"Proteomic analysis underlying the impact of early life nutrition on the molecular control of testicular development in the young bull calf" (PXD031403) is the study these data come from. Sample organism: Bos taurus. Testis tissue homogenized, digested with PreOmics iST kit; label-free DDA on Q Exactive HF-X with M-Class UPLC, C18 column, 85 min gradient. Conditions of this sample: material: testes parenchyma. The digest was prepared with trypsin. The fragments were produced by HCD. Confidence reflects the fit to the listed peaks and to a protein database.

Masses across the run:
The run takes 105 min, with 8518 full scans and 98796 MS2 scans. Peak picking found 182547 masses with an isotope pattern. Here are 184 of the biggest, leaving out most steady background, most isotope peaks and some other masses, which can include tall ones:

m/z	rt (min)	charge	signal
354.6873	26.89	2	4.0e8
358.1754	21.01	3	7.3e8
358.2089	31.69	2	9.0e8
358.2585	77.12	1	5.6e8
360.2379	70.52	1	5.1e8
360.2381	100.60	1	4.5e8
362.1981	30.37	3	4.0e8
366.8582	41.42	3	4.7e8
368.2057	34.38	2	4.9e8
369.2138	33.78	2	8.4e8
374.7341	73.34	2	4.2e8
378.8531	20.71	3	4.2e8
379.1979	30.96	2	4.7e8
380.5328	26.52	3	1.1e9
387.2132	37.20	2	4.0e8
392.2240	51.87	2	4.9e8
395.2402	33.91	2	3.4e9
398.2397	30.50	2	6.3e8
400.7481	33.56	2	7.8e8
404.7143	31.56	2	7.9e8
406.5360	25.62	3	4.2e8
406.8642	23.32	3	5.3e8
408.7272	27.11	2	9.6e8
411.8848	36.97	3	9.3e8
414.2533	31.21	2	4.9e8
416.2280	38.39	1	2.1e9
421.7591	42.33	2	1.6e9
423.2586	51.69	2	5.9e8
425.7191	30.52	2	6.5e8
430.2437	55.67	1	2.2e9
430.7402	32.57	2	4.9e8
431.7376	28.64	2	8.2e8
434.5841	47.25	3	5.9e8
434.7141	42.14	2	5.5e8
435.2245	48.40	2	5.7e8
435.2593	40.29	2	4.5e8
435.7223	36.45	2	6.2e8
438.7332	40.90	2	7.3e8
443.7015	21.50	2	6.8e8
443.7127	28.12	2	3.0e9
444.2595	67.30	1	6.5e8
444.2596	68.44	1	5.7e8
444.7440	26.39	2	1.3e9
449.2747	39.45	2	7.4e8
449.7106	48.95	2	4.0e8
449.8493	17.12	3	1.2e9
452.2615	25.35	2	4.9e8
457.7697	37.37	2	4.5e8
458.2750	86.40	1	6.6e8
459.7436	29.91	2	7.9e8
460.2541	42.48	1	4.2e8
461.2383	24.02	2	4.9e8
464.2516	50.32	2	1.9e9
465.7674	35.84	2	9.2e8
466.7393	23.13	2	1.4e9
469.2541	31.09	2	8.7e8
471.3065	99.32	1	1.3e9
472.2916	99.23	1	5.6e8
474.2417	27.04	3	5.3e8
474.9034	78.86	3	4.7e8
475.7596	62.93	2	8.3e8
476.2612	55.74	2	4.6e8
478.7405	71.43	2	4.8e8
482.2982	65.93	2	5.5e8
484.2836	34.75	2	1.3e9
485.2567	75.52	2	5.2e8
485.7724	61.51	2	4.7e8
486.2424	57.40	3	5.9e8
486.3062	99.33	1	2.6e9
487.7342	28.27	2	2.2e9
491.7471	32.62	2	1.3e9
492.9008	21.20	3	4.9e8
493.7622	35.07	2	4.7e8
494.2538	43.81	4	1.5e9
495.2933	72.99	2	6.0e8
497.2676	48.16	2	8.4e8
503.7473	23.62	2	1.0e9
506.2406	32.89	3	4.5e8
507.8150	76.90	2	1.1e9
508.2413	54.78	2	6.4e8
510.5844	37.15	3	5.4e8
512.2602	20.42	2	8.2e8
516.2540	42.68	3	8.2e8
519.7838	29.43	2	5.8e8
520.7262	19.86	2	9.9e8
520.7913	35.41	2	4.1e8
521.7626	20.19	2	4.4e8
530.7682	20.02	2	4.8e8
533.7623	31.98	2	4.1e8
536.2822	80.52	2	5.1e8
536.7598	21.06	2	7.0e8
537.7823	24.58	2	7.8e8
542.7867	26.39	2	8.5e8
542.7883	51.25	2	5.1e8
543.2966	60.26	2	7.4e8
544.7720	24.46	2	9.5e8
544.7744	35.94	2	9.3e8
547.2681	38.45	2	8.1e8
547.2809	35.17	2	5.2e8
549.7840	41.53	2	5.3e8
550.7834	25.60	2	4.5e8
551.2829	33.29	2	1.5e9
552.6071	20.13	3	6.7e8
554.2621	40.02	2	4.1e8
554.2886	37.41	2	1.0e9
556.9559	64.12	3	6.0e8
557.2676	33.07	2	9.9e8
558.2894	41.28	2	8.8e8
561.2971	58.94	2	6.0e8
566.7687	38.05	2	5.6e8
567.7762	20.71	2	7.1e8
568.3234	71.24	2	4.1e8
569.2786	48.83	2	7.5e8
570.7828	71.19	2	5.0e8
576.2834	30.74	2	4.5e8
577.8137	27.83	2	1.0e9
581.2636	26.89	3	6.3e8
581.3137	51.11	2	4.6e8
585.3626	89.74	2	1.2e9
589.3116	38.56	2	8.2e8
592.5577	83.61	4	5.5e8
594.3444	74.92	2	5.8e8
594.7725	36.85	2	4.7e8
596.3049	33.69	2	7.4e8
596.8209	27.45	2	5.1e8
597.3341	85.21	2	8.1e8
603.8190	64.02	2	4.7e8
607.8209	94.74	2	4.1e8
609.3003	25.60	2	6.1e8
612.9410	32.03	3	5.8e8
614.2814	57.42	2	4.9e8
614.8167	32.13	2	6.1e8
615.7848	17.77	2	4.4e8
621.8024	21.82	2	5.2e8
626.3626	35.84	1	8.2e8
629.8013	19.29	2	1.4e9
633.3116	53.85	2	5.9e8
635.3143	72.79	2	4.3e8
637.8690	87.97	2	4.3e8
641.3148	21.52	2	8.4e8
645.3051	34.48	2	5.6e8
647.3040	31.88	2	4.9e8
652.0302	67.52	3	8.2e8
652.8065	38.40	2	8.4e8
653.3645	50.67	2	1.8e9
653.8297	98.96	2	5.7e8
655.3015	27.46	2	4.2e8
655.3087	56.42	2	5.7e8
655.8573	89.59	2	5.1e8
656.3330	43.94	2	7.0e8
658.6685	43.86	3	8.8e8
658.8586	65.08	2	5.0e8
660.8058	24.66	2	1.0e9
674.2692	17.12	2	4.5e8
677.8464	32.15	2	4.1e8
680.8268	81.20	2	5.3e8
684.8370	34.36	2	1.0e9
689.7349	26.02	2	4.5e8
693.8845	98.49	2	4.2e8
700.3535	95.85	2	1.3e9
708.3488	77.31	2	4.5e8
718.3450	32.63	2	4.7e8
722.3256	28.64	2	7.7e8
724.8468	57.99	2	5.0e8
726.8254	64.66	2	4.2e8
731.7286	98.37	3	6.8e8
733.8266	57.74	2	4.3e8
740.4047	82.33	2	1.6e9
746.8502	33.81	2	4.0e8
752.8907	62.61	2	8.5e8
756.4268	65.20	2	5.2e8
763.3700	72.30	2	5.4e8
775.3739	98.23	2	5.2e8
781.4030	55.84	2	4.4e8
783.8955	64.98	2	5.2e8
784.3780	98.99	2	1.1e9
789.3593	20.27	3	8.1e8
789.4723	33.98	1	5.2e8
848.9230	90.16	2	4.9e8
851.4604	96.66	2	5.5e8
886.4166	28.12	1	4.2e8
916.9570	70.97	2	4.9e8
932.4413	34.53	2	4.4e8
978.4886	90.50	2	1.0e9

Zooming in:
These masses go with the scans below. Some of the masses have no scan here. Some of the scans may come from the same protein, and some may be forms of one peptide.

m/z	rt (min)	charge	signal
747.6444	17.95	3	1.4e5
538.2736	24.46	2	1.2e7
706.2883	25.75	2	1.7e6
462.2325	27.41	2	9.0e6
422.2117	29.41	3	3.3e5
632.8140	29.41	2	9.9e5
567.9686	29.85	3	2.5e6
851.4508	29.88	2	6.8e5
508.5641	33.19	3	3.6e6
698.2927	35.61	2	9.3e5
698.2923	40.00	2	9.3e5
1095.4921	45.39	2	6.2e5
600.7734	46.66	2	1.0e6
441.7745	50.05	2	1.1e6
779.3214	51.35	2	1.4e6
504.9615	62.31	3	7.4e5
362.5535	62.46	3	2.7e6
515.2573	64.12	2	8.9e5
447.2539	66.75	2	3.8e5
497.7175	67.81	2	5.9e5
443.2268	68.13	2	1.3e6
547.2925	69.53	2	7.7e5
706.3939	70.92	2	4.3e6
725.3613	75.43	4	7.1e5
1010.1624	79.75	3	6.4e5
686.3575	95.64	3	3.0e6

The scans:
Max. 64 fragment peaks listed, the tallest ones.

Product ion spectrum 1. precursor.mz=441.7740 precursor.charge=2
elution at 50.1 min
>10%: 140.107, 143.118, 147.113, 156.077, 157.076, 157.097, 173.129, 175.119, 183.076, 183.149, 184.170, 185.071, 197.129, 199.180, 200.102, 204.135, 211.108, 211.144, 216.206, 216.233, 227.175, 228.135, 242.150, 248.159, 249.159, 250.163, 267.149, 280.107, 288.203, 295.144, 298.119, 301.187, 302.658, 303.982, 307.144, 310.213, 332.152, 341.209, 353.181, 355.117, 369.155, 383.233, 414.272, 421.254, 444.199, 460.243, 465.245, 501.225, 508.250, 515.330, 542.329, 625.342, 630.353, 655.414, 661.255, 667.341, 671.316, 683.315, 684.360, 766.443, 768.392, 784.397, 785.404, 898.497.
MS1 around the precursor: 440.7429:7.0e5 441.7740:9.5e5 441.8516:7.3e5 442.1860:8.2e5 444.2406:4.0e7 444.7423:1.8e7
Labelled peaks:
- 147.113: y1
- 204.135: y2
- 301.187: y3
- 414.272: y4
- 542.329: y5
- 655.414: y6
- 228.135: b2
- 766.443: y7-NH3
- 211.108: b2-NH3
Match: VQLQLPGK (very high)
Source protein: Rho guanine nucleotide exchange factor 10 (ARHGEF10, E1BH05)

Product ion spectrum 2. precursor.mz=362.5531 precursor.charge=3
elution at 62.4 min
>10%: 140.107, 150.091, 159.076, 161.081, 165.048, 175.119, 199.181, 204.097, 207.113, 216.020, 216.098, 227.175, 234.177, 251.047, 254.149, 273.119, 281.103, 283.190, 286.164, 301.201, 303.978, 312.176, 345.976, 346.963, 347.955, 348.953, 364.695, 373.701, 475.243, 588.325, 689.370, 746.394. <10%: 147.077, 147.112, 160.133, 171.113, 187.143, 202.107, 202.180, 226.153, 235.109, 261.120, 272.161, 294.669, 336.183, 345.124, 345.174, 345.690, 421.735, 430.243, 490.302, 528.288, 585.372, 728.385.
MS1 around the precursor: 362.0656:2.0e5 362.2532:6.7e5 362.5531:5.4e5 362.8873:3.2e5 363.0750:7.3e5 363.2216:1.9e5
Labelled peaks:
- 175.119: y1
- 312.176: y2
- 475.243: y3
- 588.325: y4
- 294.669: y4^2
- 689.370: y5
- 746.394: y6
- 373.701: y6^2
- 430.243: y7^2
- 227.175: b2
- 336.183: y5-H2O^2
- 728.385: y6-H2O
- 364.695: y6-H2O^2
- 199.181: a2
- 254.149: internal IGT-H2O
- 272.161: internal IGT
Match: LLIGTLYHR (very high)
Source protein: Serum paraoxonase/arylesterase 2 (PON2, Q58DS7)

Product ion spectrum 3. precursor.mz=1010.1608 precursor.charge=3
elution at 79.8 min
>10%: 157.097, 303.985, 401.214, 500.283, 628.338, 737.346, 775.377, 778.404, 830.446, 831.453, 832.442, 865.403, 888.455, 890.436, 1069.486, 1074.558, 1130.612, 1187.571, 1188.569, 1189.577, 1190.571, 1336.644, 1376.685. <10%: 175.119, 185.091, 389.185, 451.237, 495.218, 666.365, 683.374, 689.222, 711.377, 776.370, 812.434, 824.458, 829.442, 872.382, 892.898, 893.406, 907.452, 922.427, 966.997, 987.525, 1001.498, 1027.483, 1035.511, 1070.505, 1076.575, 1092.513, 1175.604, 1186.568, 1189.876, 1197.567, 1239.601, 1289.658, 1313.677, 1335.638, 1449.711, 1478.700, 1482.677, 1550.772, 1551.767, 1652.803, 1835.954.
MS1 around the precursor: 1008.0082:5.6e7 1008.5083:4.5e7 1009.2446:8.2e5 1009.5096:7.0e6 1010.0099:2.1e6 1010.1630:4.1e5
Labelled peaks:
- 175.119: y1
- 401.214: y3
- 500.283: y4
- 628.338: y5
- 775.377: y6
- 888.455: y7
- 987.525: y8
- 1074.558: y9
- 1175.604: y10
- 1289.658: y11
- 1376.685: y12
- 778.404: b8
- 907.452: b9
- 1035.511: b10
- 1092.513: b11
- 1239.601: b12
- 1652.803: b16
- 711.377: y6-CH4SO
- 824.458: y7-CH4SO
- 890.436: b9-NH3
- 1478.700: b14-H2O
- 389.185: internal IM(+15.99)Q
- 495.218: internal PPNAD
Match: VAPPNADLEQGFQEGVSNTSVIM(+15.99)QVPER (moderate)

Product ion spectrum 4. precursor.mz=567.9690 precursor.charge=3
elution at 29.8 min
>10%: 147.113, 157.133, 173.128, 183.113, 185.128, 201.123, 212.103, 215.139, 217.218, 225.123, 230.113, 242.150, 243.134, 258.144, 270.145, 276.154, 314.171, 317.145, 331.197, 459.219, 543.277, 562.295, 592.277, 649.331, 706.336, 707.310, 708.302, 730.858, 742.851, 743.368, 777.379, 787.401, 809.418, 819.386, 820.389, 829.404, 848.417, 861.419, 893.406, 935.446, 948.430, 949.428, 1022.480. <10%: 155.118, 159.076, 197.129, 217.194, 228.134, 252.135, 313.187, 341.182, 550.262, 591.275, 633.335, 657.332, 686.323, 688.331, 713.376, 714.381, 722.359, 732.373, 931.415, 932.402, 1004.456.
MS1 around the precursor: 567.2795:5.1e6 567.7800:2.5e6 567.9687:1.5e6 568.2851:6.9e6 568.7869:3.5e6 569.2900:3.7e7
Labelled peaks:
- 147.113: y1
- 276.154: y2
- 732.373: y6
- 861.419: y7
- 730.858: y12^2
- 787.401: y13^2
- 713.376: b6
- 543.277: b9^2
- 657.332: b11^2
- 258.144: y2-H2O
- 562.295: parent-NH3^3
Match: KIEQVDKEDEVIEK (very high)
Source protein: Nucleolar protein 58 (NOP58, A0AAA9S0J8)
Likely co-fragmented peptide: LSSAAYPDPSK, charge 2, m/z 568.29; its peaks: b2 201.123, y3 331.197, y6 706.336, y7 777.379, y8 848.417, y9 935.446, y10 1022.480

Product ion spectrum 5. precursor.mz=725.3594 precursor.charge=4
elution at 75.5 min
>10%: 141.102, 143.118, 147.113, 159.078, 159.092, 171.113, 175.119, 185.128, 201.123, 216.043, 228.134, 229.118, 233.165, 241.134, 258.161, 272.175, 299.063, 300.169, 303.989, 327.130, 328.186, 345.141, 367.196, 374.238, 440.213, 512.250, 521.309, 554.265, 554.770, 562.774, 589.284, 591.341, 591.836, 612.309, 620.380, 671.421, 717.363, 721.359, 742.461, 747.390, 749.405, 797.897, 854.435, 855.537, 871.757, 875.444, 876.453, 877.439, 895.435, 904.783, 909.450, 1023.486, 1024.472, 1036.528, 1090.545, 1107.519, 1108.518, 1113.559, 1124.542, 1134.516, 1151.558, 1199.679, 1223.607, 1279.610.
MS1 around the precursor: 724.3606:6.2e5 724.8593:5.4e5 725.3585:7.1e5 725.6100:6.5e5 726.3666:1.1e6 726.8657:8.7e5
Labelled peaks:
- 147.113: y1
- 797.897: y15^2
- 854.435: y16^2
- 871.757: y24^3
- 904.783: y25^3
- 201.123: y2-NH3
- 258.161: a2
- 159.092: immonium W
Match: WVGGHHPC(+57.02)FIIAEIGQNHQGDLDVAK (low)
Source protein: N-acetylneuraminate-9-phosphate synthase (NANS, Q1RMX7), if the peptide is right

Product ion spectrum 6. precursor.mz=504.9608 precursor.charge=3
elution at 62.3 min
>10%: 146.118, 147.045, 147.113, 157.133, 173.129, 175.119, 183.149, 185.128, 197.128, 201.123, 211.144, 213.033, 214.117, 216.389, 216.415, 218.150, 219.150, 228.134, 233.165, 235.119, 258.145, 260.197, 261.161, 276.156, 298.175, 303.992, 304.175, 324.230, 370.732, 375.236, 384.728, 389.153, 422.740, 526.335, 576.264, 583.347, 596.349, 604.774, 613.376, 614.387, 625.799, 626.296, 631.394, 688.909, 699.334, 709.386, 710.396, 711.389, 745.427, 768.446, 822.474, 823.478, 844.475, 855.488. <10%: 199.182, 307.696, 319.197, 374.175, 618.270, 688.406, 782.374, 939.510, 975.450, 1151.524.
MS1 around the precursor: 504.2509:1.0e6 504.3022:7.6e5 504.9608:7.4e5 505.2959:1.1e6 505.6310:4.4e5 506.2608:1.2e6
Labelled peaks:
- 147.113: y1
- 218.150: y2
- 614.387: y6
- 307.696: y6^2
- 745.427: y7
- 939.510: y9
- 583.347: y11^2
- 688.406: y13^2
- 235.119: b2
- 631.394: b6
- 768.446: b7
- 384.728: b7^2
- 201.123: y2-NH3
- 613.376: b6-H2O
- 298.175: internal PVT
- 324.230: internal PLL
- 688.909: y13^2 M+1
Match: HPLLLGHMPVTVAK (very high)
Source protein: Rho guanine nucleotide exchange factor 10 (ARHGEF10, E1BH05)

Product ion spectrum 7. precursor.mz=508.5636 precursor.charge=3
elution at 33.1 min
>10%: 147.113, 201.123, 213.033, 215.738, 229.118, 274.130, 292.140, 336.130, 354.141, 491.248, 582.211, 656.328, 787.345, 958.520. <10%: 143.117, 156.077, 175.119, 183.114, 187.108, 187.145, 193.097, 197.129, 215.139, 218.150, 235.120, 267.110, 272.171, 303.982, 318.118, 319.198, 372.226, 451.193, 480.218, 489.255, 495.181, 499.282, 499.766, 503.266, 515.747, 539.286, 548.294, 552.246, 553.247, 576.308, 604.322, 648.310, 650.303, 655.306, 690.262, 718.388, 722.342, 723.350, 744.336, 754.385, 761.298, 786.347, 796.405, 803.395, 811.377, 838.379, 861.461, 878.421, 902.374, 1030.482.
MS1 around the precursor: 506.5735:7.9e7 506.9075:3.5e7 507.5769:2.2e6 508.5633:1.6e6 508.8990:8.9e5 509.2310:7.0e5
Labelled peaks:
- 147.113: y1
- 372.226: y3
- 503.266: y4
- 650.303: y5
- 690.262: b6
- 761.298: b7
Match: KSDEDDALM(+15.99)MPQK (moderate) / KSDEDDALMM(+15.99)PQK (very low)
Source protein: CD82 antigen (CD82, A0AAA9RU66)

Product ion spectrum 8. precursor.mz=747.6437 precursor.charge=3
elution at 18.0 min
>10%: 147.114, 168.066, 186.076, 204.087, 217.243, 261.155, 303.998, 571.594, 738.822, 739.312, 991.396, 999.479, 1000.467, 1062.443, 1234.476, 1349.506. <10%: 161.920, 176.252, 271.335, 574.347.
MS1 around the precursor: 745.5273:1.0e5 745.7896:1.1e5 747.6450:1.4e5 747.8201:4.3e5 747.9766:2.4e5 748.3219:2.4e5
Labelled peaks: nothing assigned
Match: unidentified

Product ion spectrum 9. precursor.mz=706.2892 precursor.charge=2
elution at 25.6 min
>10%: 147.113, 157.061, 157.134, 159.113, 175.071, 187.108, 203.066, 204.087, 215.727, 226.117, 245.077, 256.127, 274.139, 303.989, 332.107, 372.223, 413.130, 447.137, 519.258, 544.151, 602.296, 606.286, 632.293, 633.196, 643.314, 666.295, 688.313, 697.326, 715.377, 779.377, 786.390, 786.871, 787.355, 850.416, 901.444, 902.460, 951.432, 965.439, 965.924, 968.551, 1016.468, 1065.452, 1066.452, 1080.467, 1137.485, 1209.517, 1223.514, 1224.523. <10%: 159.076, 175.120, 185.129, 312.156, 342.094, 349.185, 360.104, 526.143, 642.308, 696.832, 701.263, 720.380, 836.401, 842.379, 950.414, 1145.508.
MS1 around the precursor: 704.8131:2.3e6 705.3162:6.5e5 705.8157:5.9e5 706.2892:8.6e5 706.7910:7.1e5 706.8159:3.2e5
Labelled peaks:
- 147.113: y1
- 372.223: y3
- 519.258: y4
- 666.295: y5
- 779.377: y6
- 850.416: y7
- 965.439: y8
- 1080.467: y9
- 1209.517: y10
- 203.066: b2
- 332.107: b3
- 447.137: b4
- 633.196: b6
- 602.296: y5-CH4SO
- 715.377: y6-CH4SO
- 901.444: y8-CH4SO
- 1016.468: y9-CH4SO
- 1145.508: y10-CH4SO
- 544.151: b5-H2O
- 175.071: a2
- 342.094: internal DED-H2O
- 360.104: internal DED
Match: SDEDDALM(+15.99)M(+15.99)PQK (very high)
Source protein: CD82 antigen (CD82, A0AAA9RU66)

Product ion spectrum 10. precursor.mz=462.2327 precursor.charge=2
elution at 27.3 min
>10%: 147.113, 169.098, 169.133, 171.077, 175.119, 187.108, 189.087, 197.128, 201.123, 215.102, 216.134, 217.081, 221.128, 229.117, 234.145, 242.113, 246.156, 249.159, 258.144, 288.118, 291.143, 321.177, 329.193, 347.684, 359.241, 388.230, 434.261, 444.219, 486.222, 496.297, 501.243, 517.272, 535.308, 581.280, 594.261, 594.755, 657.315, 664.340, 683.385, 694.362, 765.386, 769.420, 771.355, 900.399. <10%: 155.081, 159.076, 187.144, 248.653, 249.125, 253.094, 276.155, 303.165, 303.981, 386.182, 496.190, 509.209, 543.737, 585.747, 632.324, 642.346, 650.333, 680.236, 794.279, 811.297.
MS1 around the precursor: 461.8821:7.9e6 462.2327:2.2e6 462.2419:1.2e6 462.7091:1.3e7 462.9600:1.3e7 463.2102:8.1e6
Labelled peaks:
- 175.119: y1
- 388.230: y4
- 517.272: y5
- 664.340: y6
- 765.386: y7
- 159.076: b2
- 242.113: b3-H2O
Match: GTTFEGGVR (high)
Source protein: Arylsulfatase A (ARSA, Q08DD1)

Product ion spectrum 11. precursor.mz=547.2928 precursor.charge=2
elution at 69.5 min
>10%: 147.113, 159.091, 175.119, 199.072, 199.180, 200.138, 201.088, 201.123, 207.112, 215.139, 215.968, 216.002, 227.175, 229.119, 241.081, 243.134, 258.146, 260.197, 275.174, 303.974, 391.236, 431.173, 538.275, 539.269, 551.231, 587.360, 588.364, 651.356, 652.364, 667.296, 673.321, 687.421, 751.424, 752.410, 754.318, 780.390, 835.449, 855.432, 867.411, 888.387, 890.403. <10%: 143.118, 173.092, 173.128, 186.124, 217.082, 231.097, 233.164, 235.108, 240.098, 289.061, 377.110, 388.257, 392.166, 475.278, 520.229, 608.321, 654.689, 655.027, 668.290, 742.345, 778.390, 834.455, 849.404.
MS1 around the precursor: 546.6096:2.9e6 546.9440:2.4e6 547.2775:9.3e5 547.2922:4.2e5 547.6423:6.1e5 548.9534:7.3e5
Labelled peaks:
- 147.113: y1
- 520.229: y4
- 667.296: y5
- 754.318: y6
- 867.411: y7
- 227.175: b2
- 258.146: y2-H2O
- 849.404: y7-H2O
- 199.180: a2
Match: LILSFDEEK (very high)
Source protein: Nucleolar protein 12 (NOL12, Q2KIV0)

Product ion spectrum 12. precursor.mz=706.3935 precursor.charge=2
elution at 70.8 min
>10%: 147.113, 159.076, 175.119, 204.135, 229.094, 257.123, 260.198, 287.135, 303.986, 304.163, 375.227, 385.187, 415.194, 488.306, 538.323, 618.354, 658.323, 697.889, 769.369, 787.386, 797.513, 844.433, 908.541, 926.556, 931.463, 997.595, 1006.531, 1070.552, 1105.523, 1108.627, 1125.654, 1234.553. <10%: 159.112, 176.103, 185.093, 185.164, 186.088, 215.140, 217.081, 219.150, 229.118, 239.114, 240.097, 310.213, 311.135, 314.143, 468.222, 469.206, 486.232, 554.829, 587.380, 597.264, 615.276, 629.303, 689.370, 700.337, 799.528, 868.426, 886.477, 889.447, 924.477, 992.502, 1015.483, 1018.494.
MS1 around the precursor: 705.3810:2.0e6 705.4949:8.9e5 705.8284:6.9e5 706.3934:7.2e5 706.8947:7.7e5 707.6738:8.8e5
Labelled peaks:
- 147.113: y1
- 260.198: y2
- 375.227: y3
- 488.306: y4
- 587.380: y5
- 797.513: y7
- 926.556: y8
- 997.595: y9
- 1125.654: y10
- 159.076: b2
- 287.135: b3
- 415.194: b4
- 486.232: b5
- 615.276: b6
- 924.477: b9
- 908.541: y8-H2O
- 1108.627: y10-NH3
- 618.354: y11-H2O^2
- 468.222: b5-H2O
- 469.206: b5-NH3
- 597.264: b6-H2O
- 697.889: parent-NH3^2
- 186.088: internal GQ
- 229.118: internal ID
- 257.123: internal QQ
- 310.213: internal PLV
- 385.187: internal GQQA
- 538.323: internal PLVID
Match: TGQQAEPLVIDLK (very high)
Source protein: DAB adaptor protein 2 (DAB2, F1N371)
Likely co-fragmented peptide: HTFSGVASVESSSGEAFHVGK, charge 3, m/z 707.34; its peaks: y2 204.135, b2 239.114, b6 629.303, y8 844.433, y9 931.463, b10 1015.483, y10 1018.494, y11 1105.523

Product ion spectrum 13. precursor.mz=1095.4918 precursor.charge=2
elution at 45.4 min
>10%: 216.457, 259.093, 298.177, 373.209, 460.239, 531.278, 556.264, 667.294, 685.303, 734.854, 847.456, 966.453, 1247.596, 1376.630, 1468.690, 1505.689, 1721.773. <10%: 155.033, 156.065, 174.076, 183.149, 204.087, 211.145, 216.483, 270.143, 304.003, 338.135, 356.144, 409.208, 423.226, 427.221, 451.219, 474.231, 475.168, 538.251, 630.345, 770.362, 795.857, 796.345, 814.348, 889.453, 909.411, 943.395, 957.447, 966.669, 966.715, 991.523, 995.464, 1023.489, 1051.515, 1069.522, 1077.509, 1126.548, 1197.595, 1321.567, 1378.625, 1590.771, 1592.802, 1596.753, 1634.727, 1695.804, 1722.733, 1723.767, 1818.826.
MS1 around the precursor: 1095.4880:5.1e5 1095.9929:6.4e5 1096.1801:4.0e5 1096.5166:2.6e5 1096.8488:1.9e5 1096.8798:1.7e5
Labelled peaks:
- 373.209: y3
- 460.239: y4
- 531.278: y5
- 630.345: y6
- 889.453: y9
- 1247.596: y12
- 1376.630: y13
- 1505.689: y14
- 1634.727: y15
- 1721.773: y16
- 966.453: y18^2
- 259.093: b2
- 356.144: b3
- 556.264: b5
- 685.303: b6
- 814.348: b7
- 943.395: b8
- 909.411: y17-NH3^2
- 957.447: y18-H2O^2
- 338.135: b3-H2O
- 451.219: b4-H2O
- 538.251: b5-H2O
- 667.294: b6-H2O
- 796.345: b7-H2O
- 183.149: internal PL-CO
- 211.145: internal PL
- 298.177: internal PLS
- 427.221: internal EPLS
- 475.168: internal SEEE
Match: EEPLSEEEPC(+57.02)TSTAVASPEK (very high)
Source protein: Nucleolar protein 58 (NOP58, A0AAA9S0J8)

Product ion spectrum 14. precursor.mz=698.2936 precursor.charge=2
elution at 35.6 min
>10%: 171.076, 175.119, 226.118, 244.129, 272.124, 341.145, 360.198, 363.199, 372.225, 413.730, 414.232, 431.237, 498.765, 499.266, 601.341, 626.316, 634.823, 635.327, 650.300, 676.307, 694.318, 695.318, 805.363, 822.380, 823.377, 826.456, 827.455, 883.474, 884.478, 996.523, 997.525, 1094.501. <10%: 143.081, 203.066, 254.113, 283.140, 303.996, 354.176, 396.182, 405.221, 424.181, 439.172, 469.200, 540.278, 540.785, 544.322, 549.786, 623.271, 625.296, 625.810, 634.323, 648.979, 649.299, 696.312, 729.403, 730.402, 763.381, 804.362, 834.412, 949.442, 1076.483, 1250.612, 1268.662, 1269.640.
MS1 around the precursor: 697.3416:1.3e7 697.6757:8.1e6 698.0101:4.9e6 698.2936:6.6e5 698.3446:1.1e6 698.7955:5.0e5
Against scan 9, the neutral mass is about 15.99 Da lighter. The peaks in common include scan 9's b2 and y3. Moved by the same mass: scan 9's y5 to 650.300, y6 to 763.381, y7 to 834.412, y8 to 949.442.
Labelled peaks:
- 372.225: y3
- 650.300: y5
- 763.381: y6
- 834.412: y7
- 949.442: y8
- 203.066: b2
Match: SDEDDALMM(+15.99)PQK (low) / SDEDDALM(+15.99)MPQK (very low)
Source protein: CD82 antigen (CD82, A0AAA9RU66)

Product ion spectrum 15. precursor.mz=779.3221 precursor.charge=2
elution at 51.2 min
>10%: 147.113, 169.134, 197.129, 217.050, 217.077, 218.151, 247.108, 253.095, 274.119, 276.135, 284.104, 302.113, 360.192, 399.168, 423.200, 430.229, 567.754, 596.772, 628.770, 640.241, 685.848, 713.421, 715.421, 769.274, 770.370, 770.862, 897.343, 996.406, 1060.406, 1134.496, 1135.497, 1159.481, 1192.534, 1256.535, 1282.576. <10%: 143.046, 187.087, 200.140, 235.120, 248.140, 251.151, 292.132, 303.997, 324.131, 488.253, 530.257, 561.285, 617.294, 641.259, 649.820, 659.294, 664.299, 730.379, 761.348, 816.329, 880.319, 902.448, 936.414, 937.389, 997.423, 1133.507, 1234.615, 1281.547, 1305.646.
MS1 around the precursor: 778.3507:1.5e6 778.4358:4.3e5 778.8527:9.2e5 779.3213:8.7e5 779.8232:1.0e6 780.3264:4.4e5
Labelled peaks:
- 147.113: y1
- 640.241: y5
- 769.274: y6
- 897.343: y7
- 1060.406: y8
- 1159.481: y9
- 1256.535: y10
- 628.770: y10^2
- 302.113: b2
- 399.168: b3
- 880.319: y7-NH3
- 996.406: y8-CH4SO
- 1192.534: y10-CH4SO
- 596.772: y10-CH4SO^2
- 284.104: b2-H2O
- 274.119: a2
- 169.134: internal PV-CO
- 197.129: internal PV
- 292.132: internal YQ
- 360.192: internal PVY
- 488.253: internal PVYQ
- 617.294: internal PVYQE
Match: DWPVYQEGC(+57.02)M(+15.99)EK (very high)
Source protein: CD82 antigen (CD82, A0AAA9RU66)

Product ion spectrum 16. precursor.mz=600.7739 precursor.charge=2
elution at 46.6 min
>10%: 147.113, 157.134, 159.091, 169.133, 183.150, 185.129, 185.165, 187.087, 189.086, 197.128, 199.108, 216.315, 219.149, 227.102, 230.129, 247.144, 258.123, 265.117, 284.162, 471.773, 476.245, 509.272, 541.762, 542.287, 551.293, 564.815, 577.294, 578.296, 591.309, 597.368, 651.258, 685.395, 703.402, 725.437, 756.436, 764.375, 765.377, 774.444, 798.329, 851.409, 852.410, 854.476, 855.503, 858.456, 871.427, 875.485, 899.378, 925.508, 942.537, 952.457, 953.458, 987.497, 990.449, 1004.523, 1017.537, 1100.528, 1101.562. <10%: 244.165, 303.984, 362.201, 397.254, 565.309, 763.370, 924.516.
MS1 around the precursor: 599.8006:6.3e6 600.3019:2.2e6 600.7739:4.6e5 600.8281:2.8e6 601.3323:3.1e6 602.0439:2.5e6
Labelled peaks:
- 147.113: y1
- 651.258: y5
- 798.329: y6
- 899.378: y7
- 189.086: b2
- 284.162: b3-H2O
Match: TSITFPC(+57.02)SC(+57.02)K (high)
Source protein: CD82 antigen (CD82, A0AAA9RU66)

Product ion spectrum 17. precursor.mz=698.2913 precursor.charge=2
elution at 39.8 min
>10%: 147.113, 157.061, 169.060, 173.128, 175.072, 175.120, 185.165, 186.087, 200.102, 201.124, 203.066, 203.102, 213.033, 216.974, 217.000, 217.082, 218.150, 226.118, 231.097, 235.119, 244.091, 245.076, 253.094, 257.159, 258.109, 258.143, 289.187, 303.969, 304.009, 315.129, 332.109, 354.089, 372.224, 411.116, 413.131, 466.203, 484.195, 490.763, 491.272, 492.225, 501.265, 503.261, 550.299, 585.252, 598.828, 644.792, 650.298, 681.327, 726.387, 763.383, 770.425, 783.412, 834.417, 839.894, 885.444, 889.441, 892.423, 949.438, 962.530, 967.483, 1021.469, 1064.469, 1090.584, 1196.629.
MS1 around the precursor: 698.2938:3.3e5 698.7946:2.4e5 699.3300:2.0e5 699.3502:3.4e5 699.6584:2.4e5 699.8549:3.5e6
Compared with scan 9, this peptide measures about 16.00 Da lighter. Shared peaks include that scan's b2, b3, y1 and y3. Shifted by that mass: scan 9's y4 to 503.261, y5 to 650.298, y6 to 763.383, y7 to 834.417, y8 to 949.438.
Labelled peaks:
- 147.113: y1
- 372.224: y3
- 503.261: y4
- 650.298: y5
- 763.383: y6
- 834.417: y7
- 949.438: y8
- 1064.469: y9
- 203.066: b2
- 332.109: b3
- 257.159: y2-H2O
- 258.143: y2-NH3
- 770.425: y7-CH4SO
- 885.444: y8-CH4SO
- 175.072: a2
Match: SDEDDALM(+15.99)MPQK (high)
Source protein: CD82 antigen (CD82, A0AAA9RU66)

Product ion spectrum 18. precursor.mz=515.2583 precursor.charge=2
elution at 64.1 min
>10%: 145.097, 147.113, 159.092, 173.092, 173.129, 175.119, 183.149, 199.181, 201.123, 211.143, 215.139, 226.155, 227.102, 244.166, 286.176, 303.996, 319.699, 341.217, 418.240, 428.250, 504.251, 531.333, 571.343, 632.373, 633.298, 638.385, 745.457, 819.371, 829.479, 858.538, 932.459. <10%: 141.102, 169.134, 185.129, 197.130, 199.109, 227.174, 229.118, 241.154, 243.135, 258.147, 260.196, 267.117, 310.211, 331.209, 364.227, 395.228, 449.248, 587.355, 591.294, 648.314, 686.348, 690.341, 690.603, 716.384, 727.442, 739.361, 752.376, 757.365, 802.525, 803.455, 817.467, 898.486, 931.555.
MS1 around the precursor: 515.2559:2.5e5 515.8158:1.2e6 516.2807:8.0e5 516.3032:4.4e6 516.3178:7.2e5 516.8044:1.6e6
Labelled peaks:
- 147.113: y1
- 244.166: y2
- 504.251: y4
- 633.298: y5
- 819.371: y6
- 932.459: y7
- 211.143: b2
- 226.155: y2-H2O
- 183.149: a2
- 159.092: immonium W
Match: PLWEMEPK (very high)
Source protein: Rho guanine nucleotide exchange factor 10 (ARHGEF10, E1BH05)

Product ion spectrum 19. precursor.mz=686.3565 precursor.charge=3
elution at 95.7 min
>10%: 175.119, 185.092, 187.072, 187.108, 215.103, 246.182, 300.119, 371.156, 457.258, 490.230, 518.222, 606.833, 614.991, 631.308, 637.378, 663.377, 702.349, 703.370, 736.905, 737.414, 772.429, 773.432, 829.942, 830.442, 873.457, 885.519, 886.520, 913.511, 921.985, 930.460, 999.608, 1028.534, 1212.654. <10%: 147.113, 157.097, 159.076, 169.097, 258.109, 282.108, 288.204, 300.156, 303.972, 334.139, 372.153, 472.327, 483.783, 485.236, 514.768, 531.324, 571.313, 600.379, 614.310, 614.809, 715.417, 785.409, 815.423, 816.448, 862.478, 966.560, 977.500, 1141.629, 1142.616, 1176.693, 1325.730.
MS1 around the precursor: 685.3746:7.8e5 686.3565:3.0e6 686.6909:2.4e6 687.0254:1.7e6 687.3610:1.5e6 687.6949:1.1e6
Labelled peaks:
- 147.113: y1
- 246.182: y2
- 531.324: y4
- 703.370: y6
- 816.448: y7
- 913.511: y8
- 457.258: y8^2
- 1028.534: y9
- 514.768: y9^2
- 1141.629: y10
- 571.313: y10^2
- 1212.654: y11
- 606.833: y11^2
- 1325.730: y12
- 663.377: y12^2
- 736.905: y13^2
- 772.429: y14^2
- 829.942: y15^2
- 873.457: y16^2
- 921.985: y17^2
- 614.991: y17^3
- 215.103: b2
- 187.108: a2
- 157.097: internal PS-CO
- 185.092: internal PS
- 282.108: internal PSD-H2O
- 300.119: internal PSD
- 300.156: internal ALD
- 334.139: internal DAF
- 371.156: internal PSDA
- 518.222: internal PSDAF
- 631.308: internal PSDAFI
- 830.442: y15^2 M+1
Match: DVPSDAFIALDPLGDREVK (very high)
Source protein: DAB adaptor protein 2 (DAB2, F1N371)
Likely co-fragmented peptide: DAANLLNDALAIR, charge 2, m/z 685.37; its peaks: y1 175.119, b2 187.072, b3 258.109, y2 288.204, b4 372.153, y4 472.327, b5 485.236, y8 885.519

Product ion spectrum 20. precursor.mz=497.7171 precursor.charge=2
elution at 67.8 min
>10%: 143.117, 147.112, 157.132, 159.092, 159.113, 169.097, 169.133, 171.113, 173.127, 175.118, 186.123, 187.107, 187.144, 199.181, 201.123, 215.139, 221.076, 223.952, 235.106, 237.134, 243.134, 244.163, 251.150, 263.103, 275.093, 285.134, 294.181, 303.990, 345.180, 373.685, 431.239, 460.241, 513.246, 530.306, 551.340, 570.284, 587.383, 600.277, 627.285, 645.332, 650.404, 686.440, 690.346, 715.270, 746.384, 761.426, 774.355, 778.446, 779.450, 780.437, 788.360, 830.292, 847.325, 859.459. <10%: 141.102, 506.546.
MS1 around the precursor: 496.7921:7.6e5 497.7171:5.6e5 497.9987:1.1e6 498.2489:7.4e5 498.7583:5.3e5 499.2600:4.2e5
Labelled peaks:
- 221.076: y2
- 263.103: b2
- 513.246: b4
- 627.285: b5
- 774.355: b6
- 235.106: a2
Match: DFLHNFSD (high)
Source protein: SMG8 nonsense mediated mRNA decay factor (SMG8, F1N2J0)

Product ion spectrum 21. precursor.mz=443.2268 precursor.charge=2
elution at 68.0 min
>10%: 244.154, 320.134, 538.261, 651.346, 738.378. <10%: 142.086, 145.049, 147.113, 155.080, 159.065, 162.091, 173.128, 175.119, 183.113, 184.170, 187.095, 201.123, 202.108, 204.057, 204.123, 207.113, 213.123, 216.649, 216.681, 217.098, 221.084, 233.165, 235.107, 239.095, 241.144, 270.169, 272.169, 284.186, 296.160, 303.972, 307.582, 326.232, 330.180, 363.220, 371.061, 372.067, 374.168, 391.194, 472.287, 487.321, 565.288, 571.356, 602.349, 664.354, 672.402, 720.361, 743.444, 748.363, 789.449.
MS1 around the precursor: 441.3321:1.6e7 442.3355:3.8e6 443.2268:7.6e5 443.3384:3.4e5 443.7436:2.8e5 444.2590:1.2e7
Labelled peaks:
- 175.119: y1
- 391.194: y3
- 538.261: y4
- 651.346: y5
- 738.378: y6
- 235.107: b2
- 374.168: y3-NH3
- 720.361: y6-H2O
- 217.098: b2-H2O
- 330.180: b3-H2O
- 207.113: a2
Match: FSLFSER (very high)
Source protein: Integrin alpha-6 (ITGA6, E1BFQ6)

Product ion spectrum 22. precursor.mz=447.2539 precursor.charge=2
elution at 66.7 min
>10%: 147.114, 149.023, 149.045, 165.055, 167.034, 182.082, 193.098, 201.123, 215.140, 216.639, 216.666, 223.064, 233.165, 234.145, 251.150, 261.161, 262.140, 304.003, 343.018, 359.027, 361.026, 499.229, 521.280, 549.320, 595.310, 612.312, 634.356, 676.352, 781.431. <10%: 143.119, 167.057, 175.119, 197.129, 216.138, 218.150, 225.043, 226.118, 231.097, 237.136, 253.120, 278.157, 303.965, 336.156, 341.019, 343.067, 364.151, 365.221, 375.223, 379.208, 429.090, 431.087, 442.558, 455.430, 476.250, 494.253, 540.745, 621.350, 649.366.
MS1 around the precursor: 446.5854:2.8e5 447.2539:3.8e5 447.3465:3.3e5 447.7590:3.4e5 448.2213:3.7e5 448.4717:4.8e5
Labelled peaks: nothing assigned
Match: no reliable match

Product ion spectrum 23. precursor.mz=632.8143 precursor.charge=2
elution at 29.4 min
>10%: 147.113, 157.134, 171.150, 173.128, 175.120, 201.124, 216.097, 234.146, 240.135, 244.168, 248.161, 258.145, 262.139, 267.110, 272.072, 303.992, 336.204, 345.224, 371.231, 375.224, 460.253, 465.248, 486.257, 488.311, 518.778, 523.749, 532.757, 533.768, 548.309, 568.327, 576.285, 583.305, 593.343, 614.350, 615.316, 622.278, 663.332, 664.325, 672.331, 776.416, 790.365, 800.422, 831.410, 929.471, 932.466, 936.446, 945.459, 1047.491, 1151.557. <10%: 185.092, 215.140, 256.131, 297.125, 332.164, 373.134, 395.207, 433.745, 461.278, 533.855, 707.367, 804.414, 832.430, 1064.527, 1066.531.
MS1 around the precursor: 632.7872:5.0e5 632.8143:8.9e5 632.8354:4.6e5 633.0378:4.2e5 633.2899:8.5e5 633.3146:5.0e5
Labelled peaks:
- 147.113: y1
- 461.278: y4
- 548.309: y5
- 663.332: y6
- 332.164: y6^2
- 776.416: y7
- 936.446: y8
- 532.757: y9^2
- 201.124: b2
- 1047.491: y9-NH3
- 523.749: y9-H2O^2
- 173.128: a2
Match: LSQC(+57.02)LDSSQVK (very high)
Source protein: Stalled ribosome sensor GCN1 (GCN1, A0A3Q1N191)

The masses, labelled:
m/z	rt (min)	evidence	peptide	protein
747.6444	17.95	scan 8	unlabelled	-
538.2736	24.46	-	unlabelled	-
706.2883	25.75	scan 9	SDEDDALM(+15.99)M(+15.99)PQK	CD82
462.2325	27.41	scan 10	GTTFEGGVR	ARSA
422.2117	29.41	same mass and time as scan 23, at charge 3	LSQC(+57.02)LDSSQVK	GCN1
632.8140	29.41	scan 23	LSQC(+57.02)LDSSQVK	GCN1
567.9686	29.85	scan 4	KIEQVDKEDEVIEK	NOP58
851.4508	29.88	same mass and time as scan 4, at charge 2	KIEQVDKEDEVIEK	NOP58
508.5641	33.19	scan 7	KSDEDDALM(+15.99)MPQK (site uncertain)	CD82
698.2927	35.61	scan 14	SDEDDALMM(+15.99)PQK (site uncertain)	CD82
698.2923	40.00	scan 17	SDEDDALM(+15.99)MPQK	CD82
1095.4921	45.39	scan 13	EEPLSEEEPC(+57.02)TSTAVASPEK	NOP58
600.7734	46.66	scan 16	TSITFPC(+57.02)SC(+57.02)K	CD82
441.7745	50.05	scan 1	VQLQLPGK	ARHGEF10
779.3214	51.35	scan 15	DWPVYQEGC(+57.02)M(+15.99)EK	CD82
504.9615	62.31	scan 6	HPLLLGHMPVTVAK	ARHGEF10
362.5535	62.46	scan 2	LLIGTLYHR	PON2
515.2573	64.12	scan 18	PLWEMEPK	ARHGEF10
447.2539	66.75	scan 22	unlabelled	-
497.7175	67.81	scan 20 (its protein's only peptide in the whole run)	DFLHNFSD	SMG8 (rests on one peptide)
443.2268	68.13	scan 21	FSLFSER	ITGA6
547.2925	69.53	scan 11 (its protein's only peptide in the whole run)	LILSFDEEK	NOL12 (rests on one peptide)
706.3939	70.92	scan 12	TGQQAEPLVIDLK	DAB2
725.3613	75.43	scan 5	WVGGHHPC(+57.02)FIIAEIGQNHQGDLDVAK (uncertain)	NANS, if the peptide is right
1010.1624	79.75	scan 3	VAPPNADLEQGFQEGVSNTSVIM(+15.99)QVPER (uncertain)	-
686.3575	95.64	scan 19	DVPSDAFIALDPLGDREVK	DAB2

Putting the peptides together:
- Scans 1, 6 and 18: 3 peptides of Rho guanine nucleotide exchange factor 10 (ARHGEF10, E1BH05). These scans cover residues 449-456, 816-823 and 882-895 of its 1366 residues.
- Scans 4 and 13: 2 peptides of Nucleolar protein 58 (NOP58, A0AAA9S0J8). These scans cover residues 461-474 and 525-544 of its 556 residues.
- Scans 7, 9, 14, 15, 16 and 17: 4 peptides of CD82 antigen (CD82, A0AAA9RU66). These scans cover residues 284-306 and 325-336 of its 384 residues.
- Scans 12 and 19: 2 peptides of DAB adaptor protein 2 (DAB2, F1N371). These scans cover residues 151-163 and 629-647 of its 768 residues.